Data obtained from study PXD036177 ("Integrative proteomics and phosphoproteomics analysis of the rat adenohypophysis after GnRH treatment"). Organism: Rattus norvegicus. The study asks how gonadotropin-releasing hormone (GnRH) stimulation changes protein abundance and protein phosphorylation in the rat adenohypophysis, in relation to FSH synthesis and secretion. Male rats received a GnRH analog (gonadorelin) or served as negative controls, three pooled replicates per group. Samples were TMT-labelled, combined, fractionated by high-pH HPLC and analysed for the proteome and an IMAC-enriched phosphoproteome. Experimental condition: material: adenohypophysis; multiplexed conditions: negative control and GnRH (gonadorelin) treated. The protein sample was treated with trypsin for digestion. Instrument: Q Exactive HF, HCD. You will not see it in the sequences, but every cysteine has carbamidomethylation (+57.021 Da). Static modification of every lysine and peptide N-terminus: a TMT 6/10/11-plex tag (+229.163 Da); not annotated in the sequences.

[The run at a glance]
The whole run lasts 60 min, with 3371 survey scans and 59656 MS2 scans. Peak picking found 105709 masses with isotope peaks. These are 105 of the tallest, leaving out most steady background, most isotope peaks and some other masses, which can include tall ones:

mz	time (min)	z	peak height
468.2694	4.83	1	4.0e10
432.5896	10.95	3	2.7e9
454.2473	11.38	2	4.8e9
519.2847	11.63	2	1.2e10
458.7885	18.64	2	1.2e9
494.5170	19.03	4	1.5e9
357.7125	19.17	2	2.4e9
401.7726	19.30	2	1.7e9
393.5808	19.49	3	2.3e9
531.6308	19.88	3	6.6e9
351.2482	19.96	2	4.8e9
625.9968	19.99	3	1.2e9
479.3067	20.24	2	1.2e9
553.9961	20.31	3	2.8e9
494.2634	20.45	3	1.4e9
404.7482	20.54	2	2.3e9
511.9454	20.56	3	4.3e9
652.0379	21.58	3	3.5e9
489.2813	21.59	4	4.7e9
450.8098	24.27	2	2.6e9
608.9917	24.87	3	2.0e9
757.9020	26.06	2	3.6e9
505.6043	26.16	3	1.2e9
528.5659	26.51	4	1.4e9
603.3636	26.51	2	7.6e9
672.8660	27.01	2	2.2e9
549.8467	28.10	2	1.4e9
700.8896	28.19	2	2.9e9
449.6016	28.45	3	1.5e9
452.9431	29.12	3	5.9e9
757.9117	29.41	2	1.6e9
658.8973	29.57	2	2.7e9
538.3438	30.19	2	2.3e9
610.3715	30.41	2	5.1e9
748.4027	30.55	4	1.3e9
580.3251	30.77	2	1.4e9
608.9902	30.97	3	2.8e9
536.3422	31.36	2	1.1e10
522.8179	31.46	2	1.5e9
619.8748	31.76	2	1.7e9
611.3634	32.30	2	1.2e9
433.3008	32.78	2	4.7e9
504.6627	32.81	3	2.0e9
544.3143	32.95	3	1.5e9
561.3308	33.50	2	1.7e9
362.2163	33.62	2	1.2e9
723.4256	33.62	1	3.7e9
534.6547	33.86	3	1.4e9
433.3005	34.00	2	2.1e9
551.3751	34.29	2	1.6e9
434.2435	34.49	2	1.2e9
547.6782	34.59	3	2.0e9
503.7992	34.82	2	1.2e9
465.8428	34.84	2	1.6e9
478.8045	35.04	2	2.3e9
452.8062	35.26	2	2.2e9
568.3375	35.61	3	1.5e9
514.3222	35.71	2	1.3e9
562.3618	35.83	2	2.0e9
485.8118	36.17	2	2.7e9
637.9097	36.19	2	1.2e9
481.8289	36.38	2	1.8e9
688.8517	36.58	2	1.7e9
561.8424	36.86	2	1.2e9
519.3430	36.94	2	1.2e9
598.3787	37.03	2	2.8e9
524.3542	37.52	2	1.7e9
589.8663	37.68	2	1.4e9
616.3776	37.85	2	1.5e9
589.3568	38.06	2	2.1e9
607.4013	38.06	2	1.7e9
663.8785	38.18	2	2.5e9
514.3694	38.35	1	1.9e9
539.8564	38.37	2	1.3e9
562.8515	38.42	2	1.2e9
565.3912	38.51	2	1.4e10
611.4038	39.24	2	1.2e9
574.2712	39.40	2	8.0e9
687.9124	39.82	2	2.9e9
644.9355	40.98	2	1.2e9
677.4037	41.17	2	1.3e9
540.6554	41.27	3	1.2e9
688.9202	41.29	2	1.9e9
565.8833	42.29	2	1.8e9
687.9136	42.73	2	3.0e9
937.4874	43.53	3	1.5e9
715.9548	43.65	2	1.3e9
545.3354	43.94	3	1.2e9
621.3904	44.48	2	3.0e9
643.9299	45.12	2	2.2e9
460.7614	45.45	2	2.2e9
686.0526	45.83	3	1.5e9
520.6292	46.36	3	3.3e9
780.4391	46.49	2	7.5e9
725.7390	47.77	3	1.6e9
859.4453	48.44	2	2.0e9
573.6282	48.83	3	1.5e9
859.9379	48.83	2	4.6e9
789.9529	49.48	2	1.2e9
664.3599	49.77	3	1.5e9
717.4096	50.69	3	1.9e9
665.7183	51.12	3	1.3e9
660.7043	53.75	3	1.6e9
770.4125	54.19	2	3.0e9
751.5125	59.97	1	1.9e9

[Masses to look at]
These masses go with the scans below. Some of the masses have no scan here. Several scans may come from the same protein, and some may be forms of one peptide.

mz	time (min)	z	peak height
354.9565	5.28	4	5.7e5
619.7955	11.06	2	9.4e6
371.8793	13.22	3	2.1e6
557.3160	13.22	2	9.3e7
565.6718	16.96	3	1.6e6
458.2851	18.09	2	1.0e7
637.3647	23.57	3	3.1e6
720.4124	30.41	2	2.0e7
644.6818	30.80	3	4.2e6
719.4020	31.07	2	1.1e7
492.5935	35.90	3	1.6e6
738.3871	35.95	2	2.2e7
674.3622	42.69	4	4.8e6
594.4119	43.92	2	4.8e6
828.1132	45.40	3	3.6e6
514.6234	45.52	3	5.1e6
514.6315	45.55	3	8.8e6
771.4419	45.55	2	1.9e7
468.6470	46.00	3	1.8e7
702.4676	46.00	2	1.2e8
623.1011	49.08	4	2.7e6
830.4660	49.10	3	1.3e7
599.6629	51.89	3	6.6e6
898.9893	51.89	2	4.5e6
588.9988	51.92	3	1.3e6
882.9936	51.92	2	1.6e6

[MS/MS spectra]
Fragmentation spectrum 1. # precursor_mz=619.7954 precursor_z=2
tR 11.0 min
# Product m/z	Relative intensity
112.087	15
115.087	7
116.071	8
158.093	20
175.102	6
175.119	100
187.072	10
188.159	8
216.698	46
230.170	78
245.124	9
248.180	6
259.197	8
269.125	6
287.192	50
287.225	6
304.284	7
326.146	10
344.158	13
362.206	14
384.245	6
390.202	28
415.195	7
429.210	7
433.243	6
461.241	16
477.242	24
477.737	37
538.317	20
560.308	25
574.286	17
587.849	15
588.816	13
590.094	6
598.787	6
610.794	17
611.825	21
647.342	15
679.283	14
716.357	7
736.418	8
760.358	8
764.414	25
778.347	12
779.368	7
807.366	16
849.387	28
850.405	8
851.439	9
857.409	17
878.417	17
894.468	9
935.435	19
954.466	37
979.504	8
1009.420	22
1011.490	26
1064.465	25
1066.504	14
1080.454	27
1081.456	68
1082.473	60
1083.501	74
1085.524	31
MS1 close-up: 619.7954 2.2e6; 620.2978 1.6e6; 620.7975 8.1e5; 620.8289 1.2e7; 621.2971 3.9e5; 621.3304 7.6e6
Plausible peptides:
1. CAVSCAGER (99%)
Peak annotations:
y1	175.119
cleaved tag	230.170
b1	390.202
y8	849.387
b3	560.308
b8	1064.465
y1-NH3	158.093
b7	935.435
precursor-H2O++	610.794
b6	878.417
b5	807.366
b2	461.241
imm R-NH3	112.087
b4	647.342
y6	679.283
a1	362.206
y3-NH3	344.158
y7	778.347
y4-NH3	415.195
a2	433.243

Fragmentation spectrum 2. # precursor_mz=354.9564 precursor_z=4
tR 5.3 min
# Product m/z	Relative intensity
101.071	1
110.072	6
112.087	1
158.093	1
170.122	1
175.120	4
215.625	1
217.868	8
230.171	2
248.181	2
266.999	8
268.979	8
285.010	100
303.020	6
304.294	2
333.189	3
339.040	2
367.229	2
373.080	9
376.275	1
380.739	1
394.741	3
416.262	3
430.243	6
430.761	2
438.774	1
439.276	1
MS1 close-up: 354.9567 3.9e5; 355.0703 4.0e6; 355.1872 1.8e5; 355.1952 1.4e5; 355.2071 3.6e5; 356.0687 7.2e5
Plausible peptides:
1. HPRPAAQPSAR (90%)
Peak annotations:
y4	430.243
imm H	110.072
y1	175.120
b5++	394.741
y3	333.189
cleaved tag	230.171
b1	367.229
y1-NH3	158.093
imm R-NH3	112.087
imm Q	101.071
y4++	215.625

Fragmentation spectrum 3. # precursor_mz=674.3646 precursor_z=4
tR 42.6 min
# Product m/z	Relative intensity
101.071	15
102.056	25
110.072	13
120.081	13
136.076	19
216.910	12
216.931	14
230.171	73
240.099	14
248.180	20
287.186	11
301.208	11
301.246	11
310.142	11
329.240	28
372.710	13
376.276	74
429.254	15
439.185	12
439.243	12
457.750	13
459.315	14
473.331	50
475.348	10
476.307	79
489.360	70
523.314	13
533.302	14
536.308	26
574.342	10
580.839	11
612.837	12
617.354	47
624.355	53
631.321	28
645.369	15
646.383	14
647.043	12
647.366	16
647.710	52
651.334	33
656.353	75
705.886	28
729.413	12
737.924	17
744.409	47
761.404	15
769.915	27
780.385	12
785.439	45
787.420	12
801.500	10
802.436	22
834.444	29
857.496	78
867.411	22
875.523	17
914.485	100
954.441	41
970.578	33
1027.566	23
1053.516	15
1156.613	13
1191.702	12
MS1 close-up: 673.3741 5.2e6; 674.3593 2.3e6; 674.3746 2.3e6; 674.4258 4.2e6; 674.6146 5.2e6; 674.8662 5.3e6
Plausible peptides:
1. VFPPDEIEQVSNKDDM(+15.99)K (98%)
Peak annotations:
b6	914.485
b2	476.307
y7++	656.353
y1	376.276
cleaved tag	230.171
y7-CH4SO++	624.355
b5	785.439
y10++	834.444
y8++	705.886
b1	329.240
y9++	769.915
imm E	102.056
b7	1027.566
y10-CH4SO++	802.436
y9-NH3++	761.404
imm Q	101.071
y2-CH4SO	459.315
imm F	120.081
y2	523.314
b8	1156.613
y6++	612.837
int PPDE	439.185
a1	301.246
y6-CH4SO++	580.839
int PPD	310.142
y3-CH4SO	574.342
Looks chimeric with: TGQDLLLVSSEDCK/3 at m/z 675.03, with y2 536.308, y3 651.334, b5 744.409, b6 857.496, y5 867.411, y6 954.441, b7 970.578, y7 1053.516

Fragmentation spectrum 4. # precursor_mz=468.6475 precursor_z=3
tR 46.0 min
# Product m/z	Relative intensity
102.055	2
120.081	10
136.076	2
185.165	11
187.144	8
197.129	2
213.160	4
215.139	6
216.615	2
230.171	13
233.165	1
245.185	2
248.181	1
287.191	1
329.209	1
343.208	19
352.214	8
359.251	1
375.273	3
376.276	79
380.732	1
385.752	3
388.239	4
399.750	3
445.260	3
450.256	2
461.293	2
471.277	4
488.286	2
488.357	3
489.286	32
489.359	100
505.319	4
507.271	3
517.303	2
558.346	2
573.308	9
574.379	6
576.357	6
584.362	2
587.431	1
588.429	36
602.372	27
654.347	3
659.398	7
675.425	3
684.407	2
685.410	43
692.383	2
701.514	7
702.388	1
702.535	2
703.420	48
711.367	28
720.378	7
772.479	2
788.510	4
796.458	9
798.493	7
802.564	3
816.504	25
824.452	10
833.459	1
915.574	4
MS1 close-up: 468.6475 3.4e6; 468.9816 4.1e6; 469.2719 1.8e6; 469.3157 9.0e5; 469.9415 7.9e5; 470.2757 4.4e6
Plausible peptides:
1. GTTITLVLK (99%)
Peak annotations:
y2	489.359
y1	376.276
b5	703.420
b5-H2O	685.410
y3	588.429
b3	489.286
b4	602.372
b6	816.504
cleaved tag	230.171
int LV-CO	185.165
int TI-CO	187.144
y4	701.514
b6-H2O	798.493
a4	574.379
int TI	215.139
b3-H2O	471.277
int LV	213.160
b7	915.574
b2	388.239
a6	788.510
a5	675.425
y5	802.564
a3	461.293
int TI-H2O	197.129
y2++	245.185
b4-H2O	584.362
y1-NH3	359.251
b1	287.191

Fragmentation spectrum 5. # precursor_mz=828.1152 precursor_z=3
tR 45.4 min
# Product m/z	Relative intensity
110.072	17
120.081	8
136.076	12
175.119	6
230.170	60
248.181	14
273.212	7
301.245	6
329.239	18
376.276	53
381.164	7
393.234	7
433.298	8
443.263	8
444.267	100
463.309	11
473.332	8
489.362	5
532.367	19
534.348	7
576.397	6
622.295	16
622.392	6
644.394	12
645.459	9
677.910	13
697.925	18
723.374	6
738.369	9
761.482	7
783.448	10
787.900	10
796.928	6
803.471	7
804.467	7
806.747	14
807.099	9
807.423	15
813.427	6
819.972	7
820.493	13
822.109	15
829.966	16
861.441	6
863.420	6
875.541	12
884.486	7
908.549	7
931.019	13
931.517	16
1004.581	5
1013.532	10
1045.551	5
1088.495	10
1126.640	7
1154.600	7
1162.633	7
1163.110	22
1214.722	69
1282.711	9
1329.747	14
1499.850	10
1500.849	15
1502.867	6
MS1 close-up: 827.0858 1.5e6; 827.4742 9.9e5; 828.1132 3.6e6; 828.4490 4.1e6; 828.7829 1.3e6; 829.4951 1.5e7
Plausible peptides:
1. YNDTFW(+31.99)KEFGTNIK (85%)
Peak annotations:
cleaved tag	230.170
y1	376.276
y8++	697.925
y11++ iso1	931.517
b3	622.295
precursor-H2O+++	822.109
y11++	931.019
imm Y	136.076
b8++	787.900
b6	1088.495
imm F	120.081
y5	761.482
y6	908.549
b1	393.234
b7++	723.374
b9++	861.441
y13++	1045.551
y2	489.362

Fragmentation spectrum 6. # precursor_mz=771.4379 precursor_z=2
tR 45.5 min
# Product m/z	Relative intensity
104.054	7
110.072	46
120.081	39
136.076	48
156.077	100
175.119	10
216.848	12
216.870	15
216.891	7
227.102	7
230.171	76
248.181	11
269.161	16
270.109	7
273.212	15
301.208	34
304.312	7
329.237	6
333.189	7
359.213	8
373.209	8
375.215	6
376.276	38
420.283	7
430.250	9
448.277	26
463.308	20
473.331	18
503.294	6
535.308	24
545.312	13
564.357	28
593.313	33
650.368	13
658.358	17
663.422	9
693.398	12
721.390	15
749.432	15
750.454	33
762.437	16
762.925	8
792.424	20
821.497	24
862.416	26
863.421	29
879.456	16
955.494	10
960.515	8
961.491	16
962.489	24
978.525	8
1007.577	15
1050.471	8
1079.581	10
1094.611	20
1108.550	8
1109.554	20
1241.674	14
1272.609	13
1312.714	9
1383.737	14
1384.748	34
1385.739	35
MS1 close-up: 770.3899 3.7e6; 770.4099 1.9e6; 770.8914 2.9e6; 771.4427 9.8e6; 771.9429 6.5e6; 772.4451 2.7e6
Plausible peptides:
1. AFSWASVTSK (90%)
Peak annotations:
cleaved tag	230.171
imm F	120.081
y1	376.276
b1	301.208
y5	750.454
y3	564.357
b2	448.277
y6	821.497
b3	535.308
b5	792.424
y2	463.308
y8	1094.611
b6	879.456
precursor-H2O++	762.437
b4	721.390
y7	1007.577
a1	273.212
y9	1241.674
a4	693.398
b8	1079.581
y4	663.422
b7	978.525
b7-H2O	960.515
precursor-NH3++	762.925
a2	420.283

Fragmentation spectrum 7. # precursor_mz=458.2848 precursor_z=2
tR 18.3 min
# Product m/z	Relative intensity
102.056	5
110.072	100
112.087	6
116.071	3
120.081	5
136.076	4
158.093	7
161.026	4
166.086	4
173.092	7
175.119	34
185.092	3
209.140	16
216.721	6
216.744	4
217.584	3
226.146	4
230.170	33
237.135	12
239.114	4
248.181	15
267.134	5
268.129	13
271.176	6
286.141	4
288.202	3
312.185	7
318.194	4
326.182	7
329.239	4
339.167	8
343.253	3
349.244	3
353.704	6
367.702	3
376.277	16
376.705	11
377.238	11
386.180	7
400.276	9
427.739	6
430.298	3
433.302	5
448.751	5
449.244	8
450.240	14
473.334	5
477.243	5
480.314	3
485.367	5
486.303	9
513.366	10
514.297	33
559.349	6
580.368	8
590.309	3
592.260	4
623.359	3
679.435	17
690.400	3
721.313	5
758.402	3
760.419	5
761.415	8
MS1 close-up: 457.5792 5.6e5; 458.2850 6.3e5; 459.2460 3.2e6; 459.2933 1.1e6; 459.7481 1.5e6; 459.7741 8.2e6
Plausible peptides: not identified

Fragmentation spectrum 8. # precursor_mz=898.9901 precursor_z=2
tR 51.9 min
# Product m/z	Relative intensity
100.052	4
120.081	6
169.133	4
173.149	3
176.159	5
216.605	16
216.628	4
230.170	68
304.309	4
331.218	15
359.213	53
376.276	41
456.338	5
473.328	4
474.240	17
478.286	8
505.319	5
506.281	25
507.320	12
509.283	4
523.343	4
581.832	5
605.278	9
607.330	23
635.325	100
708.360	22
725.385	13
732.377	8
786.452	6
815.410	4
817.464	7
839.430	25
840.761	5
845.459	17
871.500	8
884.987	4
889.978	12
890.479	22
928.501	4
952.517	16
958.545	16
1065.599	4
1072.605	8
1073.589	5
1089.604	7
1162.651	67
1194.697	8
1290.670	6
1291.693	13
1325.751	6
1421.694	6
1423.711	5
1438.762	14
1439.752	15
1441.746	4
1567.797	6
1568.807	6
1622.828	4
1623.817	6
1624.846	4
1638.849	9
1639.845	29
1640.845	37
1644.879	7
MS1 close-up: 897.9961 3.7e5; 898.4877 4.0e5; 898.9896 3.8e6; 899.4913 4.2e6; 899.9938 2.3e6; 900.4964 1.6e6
Plausible peptides:
1. EFEPLLNW(+31.99)MK (90%)
Peak annotations:
b3	635.325
cleaved tag	230.170
y7	1162.651
b1	359.213
y1	376.276
b2	506.281
y4	839.430
a3	607.330
y3-NH3	708.360
precursor-NH3++	890.479
b5	845.459
b6	958.545
y5	952.517
a1	331.218
y9	1438.762
y8	1291.693
y3	725.385
precursor-H2O++	889.978
y2	507.320
a2	478.286
b4	732.377
a5	817.464
imm F	120.081
b8	1290.670
b9	1421.694
y7++	581.832
y6	1065.599

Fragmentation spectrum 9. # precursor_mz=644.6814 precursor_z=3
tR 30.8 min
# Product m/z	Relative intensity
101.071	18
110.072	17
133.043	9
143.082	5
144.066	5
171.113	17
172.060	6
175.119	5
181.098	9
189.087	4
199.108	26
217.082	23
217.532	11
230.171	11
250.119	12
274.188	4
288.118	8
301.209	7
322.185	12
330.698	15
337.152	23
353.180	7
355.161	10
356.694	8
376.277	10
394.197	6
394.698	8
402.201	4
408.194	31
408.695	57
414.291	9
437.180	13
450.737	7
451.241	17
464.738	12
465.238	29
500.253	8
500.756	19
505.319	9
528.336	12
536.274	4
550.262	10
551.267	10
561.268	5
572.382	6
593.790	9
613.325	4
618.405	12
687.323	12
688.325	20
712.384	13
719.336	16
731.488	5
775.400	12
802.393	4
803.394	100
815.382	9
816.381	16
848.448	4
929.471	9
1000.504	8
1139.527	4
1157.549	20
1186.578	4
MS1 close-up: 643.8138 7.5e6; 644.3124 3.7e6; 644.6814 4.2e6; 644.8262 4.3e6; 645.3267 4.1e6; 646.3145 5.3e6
Plausible peptides:
1. CSNQPEQQILEK (90%)
Peak annotations:
imm Q	101.071
b5	816.381
b4	719.336
y3	618.405
cleaved tag	230.171
y1	376.277
imm C(cam)	133.043
y2	505.319
y4	731.488

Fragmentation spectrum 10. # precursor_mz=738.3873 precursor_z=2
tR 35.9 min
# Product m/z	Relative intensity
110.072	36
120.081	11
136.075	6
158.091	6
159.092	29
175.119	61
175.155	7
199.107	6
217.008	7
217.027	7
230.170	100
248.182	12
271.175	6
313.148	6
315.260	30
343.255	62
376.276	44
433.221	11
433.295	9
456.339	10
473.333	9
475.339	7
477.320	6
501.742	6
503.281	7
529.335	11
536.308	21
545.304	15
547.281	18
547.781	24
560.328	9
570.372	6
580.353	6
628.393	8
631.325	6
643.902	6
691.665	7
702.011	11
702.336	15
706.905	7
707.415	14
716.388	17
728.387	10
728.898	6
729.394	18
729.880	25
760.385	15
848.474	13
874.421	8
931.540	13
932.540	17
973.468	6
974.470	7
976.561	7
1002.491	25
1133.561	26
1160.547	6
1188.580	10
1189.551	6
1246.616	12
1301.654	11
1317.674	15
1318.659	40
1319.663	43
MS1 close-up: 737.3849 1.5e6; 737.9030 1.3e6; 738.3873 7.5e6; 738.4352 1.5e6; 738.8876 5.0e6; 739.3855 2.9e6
Plausible peptides:
1. LCQENQWLR (99%)
Peak annotations:
cleaved tag	230.170
b1	343.255
y1	175.119
a1	315.260
imm W	159.092
b6	1002.491
precursor-NH3++	729.880
precursor-H2O++	729.394
y5	716.388
b4	760.385
b8	1301.654
b7	1188.580
b5	874.421
b2	503.281
y7 iso1	974.470
y7	973.468
y1-NH3	158.091
y2-NH3	271.175

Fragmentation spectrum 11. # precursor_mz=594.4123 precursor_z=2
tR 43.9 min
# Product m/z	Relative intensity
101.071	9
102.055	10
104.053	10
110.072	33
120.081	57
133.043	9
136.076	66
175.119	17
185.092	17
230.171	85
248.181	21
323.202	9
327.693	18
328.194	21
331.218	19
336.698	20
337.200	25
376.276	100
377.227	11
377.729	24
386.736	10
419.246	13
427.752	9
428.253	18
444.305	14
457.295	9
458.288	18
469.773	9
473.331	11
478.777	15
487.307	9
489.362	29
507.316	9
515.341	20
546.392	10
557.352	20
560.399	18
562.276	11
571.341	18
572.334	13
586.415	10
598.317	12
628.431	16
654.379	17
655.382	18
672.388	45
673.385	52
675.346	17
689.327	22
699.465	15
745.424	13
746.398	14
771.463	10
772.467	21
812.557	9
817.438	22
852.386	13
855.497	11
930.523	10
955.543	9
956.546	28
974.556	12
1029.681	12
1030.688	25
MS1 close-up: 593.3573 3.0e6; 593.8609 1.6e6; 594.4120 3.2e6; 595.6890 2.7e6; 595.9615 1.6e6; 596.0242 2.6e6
Plausible peptides:
1. TLALAIK (99%)
Peak annotations:
y1	376.276
cleaved tag	230.171
y2	489.362
b3	515.341
b1	331.218
y3	560.399
b4	628.431
b5	699.465
b2	444.305
b6	812.557

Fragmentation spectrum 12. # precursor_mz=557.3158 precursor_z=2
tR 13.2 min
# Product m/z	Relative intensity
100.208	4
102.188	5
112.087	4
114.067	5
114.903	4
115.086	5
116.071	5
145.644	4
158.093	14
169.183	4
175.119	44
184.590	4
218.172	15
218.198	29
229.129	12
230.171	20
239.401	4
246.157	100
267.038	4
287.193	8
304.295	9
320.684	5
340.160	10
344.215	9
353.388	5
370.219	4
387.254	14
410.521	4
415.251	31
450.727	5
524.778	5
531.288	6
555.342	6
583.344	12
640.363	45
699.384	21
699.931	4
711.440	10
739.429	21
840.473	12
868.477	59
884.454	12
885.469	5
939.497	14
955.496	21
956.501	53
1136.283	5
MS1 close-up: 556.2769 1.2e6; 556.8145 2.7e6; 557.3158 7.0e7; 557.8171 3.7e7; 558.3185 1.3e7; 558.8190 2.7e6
Plausible peptides:
1. GGAPAGVEAR (99%)
Peak annotations:
y2	246.157
b8	868.477
b6	640.363
y1	175.119
b3	415.251
b7	739.429
y7	699.384
cleaved tag	230.171
y1-NH3	158.093
a3	387.254
b9	939.497
y2-NH3	229.129
b5	583.344
a7	711.440
b2	344.215
b1	287.193
y5	531.288
imm R-NH3	112.087

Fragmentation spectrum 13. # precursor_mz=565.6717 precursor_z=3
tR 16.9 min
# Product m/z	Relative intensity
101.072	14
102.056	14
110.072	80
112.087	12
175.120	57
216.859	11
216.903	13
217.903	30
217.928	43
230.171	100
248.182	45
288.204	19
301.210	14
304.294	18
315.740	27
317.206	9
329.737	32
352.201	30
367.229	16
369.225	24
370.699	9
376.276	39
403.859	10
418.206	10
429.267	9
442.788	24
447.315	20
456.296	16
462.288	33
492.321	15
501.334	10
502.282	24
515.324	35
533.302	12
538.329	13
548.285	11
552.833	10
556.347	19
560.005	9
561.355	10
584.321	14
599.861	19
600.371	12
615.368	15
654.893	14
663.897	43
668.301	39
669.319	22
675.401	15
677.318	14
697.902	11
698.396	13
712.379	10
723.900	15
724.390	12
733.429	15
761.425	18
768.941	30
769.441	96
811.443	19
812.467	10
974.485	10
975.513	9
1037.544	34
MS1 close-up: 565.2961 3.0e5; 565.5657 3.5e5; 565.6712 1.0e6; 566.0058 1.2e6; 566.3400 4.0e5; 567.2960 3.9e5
Plausible peptides:
1. AKPEVQSQPPR (99%)
Peak annotations:
cleaved tag	230.171
y1	175.120
b8++	663.897
y9	1037.544
b2++	329.737
y3-NH3	352.201
y3	369.225
b4++	442.788
int PEVQSQ	669.319
y7	811.443
b6++	556.347
b7++	599.861
b5++	492.321
imm Q	101.072
b8-H2O++	654.893
y5	584.321
imm E	102.056
b1	301.210
imm R-NH3	112.087
y10++	697.902
y6	712.379
precursor-NH3+++	560.005

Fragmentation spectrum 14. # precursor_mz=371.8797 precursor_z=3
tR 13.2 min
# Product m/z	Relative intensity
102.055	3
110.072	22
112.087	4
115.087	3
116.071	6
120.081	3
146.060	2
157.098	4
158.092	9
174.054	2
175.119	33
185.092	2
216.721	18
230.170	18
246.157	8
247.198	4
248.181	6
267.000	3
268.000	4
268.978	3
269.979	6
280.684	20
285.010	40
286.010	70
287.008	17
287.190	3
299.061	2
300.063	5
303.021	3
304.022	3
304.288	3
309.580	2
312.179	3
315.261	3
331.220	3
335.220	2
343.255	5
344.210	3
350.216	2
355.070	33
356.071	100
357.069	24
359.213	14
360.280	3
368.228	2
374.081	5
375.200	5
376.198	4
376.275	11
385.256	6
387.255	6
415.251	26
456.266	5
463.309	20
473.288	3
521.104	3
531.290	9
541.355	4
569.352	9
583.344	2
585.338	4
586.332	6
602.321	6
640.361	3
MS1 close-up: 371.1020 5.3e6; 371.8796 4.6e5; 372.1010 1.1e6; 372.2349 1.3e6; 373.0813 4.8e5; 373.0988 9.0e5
The same neutral mass as scan 12, at another charge and at about the same time. The peaks in common include that scan's b1, b2, b3, b5, b6, y1, y2 and y5.
Plausible peptides:
1. GGAPAGVEAR (99%)
Peak annotations:
y1	175.119
b3	415.251
cleaved tag	230.170
y1-NH3	158.092
y5	531.290
y2	246.157
y6	602.321
a3	387.255
y3	375.200
imm R-NH3	112.087
b1	287.190
b6	640.361
imm E	102.055
b2	344.210
b5	583.344

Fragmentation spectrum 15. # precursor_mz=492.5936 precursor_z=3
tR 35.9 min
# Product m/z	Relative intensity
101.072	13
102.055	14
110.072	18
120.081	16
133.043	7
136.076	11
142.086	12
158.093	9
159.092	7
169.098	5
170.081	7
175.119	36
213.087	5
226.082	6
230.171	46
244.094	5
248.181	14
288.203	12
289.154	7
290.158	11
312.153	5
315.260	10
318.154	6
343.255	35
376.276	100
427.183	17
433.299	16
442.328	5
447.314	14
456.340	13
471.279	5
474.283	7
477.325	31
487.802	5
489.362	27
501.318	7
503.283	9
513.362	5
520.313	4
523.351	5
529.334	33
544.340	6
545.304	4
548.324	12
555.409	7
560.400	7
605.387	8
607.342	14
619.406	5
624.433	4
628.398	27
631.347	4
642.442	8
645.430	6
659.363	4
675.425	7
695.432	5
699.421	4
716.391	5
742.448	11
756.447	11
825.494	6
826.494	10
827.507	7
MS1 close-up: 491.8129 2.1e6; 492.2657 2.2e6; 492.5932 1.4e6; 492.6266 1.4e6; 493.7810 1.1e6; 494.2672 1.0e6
Same neutral mass as scan 10, in a different charge state and at about the same time. Shared peaks include that scan's b1, b2, y1 and y5.
Plausible peptides:
1. LCQENQWLR (99%)
Peak annotations:
cleaved tag	230.171
y1	175.119
b1	343.255
imm E	102.055
imm Q	101.072
y2	288.203
a1	315.260
b2	503.283
y1-NH3	158.093
imm C(cam)	133.043
imm W	159.092
y3	474.283
y5	716.391
b3	631.347

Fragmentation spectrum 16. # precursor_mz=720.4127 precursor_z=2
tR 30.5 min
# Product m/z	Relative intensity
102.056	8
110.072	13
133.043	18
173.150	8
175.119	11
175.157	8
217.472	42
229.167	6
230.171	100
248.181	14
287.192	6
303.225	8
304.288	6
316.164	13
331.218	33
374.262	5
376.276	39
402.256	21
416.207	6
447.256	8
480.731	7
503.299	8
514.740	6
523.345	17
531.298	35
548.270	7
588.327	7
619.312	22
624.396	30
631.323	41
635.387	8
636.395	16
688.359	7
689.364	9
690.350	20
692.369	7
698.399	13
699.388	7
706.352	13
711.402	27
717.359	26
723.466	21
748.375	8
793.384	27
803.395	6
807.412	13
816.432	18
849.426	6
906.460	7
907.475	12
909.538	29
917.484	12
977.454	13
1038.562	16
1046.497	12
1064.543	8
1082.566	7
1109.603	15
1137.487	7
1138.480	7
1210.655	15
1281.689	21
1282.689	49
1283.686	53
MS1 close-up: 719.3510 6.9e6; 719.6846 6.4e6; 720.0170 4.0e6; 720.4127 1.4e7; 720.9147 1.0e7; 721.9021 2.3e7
Plausible peptides:
1. TAEGEVTFK (99%)
Peak annotations:
cleaved tag	230.171
y1	376.276
b3	531.298
b1	331.218
y3	624.396
y6	909.538
precursor-H2O++	711.402
b5	717.359
y4	723.466
b2	402.256
b6	816.432
y2	523.345
y7	1038.562
y8	1109.603
b7	917.484
a5	689.364
a1	303.225
b8	1064.543
a3	503.299
imm E	102.056
b4	588.327
a2	374.262

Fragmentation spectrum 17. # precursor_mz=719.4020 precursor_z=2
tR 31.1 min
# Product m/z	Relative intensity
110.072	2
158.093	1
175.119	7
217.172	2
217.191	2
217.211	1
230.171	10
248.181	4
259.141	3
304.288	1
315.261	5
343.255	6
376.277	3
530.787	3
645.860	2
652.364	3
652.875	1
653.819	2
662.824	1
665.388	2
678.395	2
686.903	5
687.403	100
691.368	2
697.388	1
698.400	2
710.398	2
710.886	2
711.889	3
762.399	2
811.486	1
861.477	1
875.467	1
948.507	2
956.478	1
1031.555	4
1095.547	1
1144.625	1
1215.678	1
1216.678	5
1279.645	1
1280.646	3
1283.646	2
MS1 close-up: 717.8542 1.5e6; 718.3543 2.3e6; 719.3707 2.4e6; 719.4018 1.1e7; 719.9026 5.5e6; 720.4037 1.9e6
Plausible peptides:
1. LM(+15.99)SNALSTVTR (99%)
Peak annotations:
precursor-CH4SO++	687.403
cleaved tag	230.171
y1	175.119
b1	343.255
a1	315.261
y10-CH4SO	1031.555
y2-NH3	259.141
precursor-H2O++	710.398
y9	948.507
b4	691.368
precursor-NH3++	710.886
b5	762.399
b5-CH4SO	698.400
y8	861.477
b6-CH4SO	811.486
y10	1095.547
b9-H2O	1144.625
y1-NH3	158.093

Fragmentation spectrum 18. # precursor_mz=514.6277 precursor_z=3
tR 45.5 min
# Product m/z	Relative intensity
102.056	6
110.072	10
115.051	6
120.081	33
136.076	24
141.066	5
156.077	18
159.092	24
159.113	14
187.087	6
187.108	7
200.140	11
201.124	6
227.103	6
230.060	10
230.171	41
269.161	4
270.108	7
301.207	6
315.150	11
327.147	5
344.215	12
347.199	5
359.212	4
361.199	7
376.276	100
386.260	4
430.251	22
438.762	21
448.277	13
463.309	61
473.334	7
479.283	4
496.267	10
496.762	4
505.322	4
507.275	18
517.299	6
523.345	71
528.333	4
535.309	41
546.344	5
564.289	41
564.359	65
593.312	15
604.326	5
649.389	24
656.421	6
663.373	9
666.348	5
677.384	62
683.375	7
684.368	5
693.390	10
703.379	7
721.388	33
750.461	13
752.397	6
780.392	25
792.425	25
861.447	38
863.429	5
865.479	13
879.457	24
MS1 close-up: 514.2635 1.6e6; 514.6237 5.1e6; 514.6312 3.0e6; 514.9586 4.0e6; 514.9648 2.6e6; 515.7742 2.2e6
The same neutral mass as scan 6, in a different charge state and at about the same time. The peaks in common include scan 6's b3, b4, b5, b6, y1, y2, y3 and y5.
Plausible peptides:
1. AFSWASVTSK (90%)
Peak annotations:
y1	376.276
y3	564.359
y2	463.309
cleaved tag	230.171
b3	535.309
b6-H2O	861.447
b4	721.388
imm F	120.081
b5	792.425
b6	879.457
imm W	159.092
int SV-CO	159.113
b2	448.277
y5	750.461
a4	693.390
int SV	187.108
b4-H2O	703.379
int VT	201.124
b1	301.207
b3-H2O	517.299
y3-H2O	546.344

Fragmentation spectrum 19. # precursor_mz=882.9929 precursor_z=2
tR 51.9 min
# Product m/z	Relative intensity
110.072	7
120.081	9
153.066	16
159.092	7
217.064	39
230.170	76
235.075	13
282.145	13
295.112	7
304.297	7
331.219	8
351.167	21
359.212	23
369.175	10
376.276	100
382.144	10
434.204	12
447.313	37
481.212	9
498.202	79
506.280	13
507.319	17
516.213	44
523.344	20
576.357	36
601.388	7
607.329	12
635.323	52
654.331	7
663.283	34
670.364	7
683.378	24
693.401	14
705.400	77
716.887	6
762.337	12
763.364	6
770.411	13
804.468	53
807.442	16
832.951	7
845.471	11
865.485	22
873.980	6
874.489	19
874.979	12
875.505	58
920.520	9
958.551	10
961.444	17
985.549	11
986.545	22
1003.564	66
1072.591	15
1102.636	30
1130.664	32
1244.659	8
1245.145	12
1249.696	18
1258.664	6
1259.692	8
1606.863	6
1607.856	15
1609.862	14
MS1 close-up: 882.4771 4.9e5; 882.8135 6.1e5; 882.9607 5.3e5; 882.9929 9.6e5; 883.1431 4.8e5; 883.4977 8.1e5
Relative to scan 8, the neutral mass is about 31.99 Da lighter. Shared peaks include scan 8's b1, b2, b3, b5, b6, y1 and y2. Moved by the same mass: scan 8's b8 to 1258.664, y3 to 693.401, y4 to 807.442, y5 to 920.520, y7 to 1130.664.
Plausible peptides:
1. EFEPLLNWMK (99%)
Peak annotations:
y1	376.276
cleaved tag	230.170
b3	635.323
y7	1130.664
b1	359.212
precursor-NH3++	874.489
y2	507.319
y4	807.442
b7	1072.591
y3	693.401
b2	506.280
a3	607.329
b5	845.471
b6	958.551
y5	920.520
imm F	120.081
y8	1259.692
a1	331.219
imm W	159.092
precursor-H2O++	873.980
b8	1258.664

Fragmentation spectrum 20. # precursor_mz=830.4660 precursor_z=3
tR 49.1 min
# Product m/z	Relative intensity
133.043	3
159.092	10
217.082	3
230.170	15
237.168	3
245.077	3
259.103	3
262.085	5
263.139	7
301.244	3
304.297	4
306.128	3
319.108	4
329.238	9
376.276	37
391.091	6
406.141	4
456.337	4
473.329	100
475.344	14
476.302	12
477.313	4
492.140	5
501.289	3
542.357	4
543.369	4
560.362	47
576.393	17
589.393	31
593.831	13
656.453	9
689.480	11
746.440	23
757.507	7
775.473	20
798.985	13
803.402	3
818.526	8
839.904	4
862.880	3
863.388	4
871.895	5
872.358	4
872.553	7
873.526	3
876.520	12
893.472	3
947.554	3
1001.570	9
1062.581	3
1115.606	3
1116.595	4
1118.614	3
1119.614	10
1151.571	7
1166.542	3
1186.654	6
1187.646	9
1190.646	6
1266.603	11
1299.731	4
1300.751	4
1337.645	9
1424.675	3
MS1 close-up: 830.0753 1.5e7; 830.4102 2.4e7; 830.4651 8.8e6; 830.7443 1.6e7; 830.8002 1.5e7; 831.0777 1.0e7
Plausible peptides:
1. LISLTDENALAGN(+0.98)EELTVK (98%)
Peak annotations:
y1	376.276
y3	576.393
cleaved tag	230.170
y2	475.344
y4	689.480
y8	1119.614
b4	656.453
b7	1001.570
y5	818.526
b5	757.507
y9	1190.646
b9	1186.654
b2	456.337
b3	543.369
b10	1299.731
y6	947.554
b8	1115.606
y7	1062.581

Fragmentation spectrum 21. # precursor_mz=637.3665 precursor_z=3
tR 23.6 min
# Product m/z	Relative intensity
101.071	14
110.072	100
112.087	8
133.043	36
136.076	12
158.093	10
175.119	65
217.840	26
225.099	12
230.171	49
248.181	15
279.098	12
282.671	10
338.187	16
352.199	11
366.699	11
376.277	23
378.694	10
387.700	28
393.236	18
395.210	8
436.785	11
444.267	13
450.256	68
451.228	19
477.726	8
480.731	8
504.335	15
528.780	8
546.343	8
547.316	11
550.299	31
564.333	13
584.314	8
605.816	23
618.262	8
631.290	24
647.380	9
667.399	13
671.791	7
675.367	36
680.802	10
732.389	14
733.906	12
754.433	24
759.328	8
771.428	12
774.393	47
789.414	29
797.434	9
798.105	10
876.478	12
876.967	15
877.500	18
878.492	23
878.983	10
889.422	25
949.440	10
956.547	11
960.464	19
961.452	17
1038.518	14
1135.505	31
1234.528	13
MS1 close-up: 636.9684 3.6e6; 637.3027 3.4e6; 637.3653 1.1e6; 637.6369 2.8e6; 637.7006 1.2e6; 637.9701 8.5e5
Plausible peptides:
1. VDAKPEVQ(+0.98)SQPPR (30%)
Peak annotations:
y1	175.119
cleaved tag	230.171
y9	1038.518
imm Q	101.071
b2	444.267
b10++	771.428
y11++	733.906
b4++	436.785
y3-NH3	352.199
y1-NH3	158.093
imm R-NH3	112.087
y5	584.314

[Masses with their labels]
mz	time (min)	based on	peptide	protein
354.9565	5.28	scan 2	HPRPAAQPSAR	Mtch1
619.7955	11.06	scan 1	CAVSCAGER	Tbce
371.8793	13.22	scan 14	GGAPAGVEAR	Mtch1
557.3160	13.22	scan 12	GGAPAGVEAR	Mtch1
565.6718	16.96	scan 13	AKPEVQSQPPR	G3bp2
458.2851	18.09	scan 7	unlabelled	-
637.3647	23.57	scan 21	VDAKPEVQ(+0.98)SQPPR (only a guess)	G3bp2, if the peptide is right
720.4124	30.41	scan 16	TAEGEVTFK	Hsp90b1
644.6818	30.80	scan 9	CSNQPEQQILEK	Tbce
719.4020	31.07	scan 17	LM(+15.99)SNALSTVTR	Mtch1
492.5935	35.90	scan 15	LCQENQWLR	Klc1 (or a close relative)
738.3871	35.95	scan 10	LCQENQWLR	Klc1 (or a close relative)
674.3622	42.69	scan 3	VFPPDEIEQVSNKDDM(+15.99)K	Mtch1
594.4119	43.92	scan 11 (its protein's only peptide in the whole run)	TLALAIK	Cln5 (rests on one peptide)
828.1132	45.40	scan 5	YNDTFW(+31.99)KEFGTNIK	Hsp90b1
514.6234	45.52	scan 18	AFSWASVTSK	G3bp2
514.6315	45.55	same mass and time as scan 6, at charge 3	AFSWASVTSK	G3bp2
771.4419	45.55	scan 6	AFSWASVTSK	G3bp2
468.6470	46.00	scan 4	GTTITLVLK	Hsp90b1
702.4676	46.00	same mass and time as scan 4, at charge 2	GTTITLVLK	Hsp90b1
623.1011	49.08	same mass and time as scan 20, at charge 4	LISLTDENALAGN(+0.98)EELTVK	Hsp90b1
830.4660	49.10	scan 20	LISLTDENALAGN(+0.98)EELTVK	Hsp90b1
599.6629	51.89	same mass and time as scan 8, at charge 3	EFEPLLNW(+31.99)MK	Hsp90b1
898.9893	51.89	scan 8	EFEPLLNW(+31.99)MK	Hsp90b1
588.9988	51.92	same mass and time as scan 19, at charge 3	EFEPLLNWMK	Hsp90b1
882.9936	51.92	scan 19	EFEPLLNWMK	Hsp90b1

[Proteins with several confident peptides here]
- Scans 1 and 9: 2 peptides of Tubulin-specific chaperone E (Tbce, Q5FVQ9). These scans cover residues 137-145 and 449-460 of its 524 residues.
- Scans 2, 3, 12, 14 and 17: 4 peptides of Mitochondrial carrier homolog 1 (Mtch1, B0BN30). These scans cover residues 30-39, 53-63, 156-166 and 172-188 of its 389 residues.
- Scans 4, 5, 8, 16, 19 and 20: 5 peptides of Endoplasmin (Hsp90b1, Q66HD0). These scans cover residues 117-135, 244-252, 376-384, 480-493 and 614-623 of its 804 residues.
- Scans 6, 13 and 18: 2 peptides of G3BP stress granule assembly factor 2 (G3bp2, A0ABK0L449). These scans cover residues 260-269 and 297-307 of its 499 residues. Scan 21 may belong here too.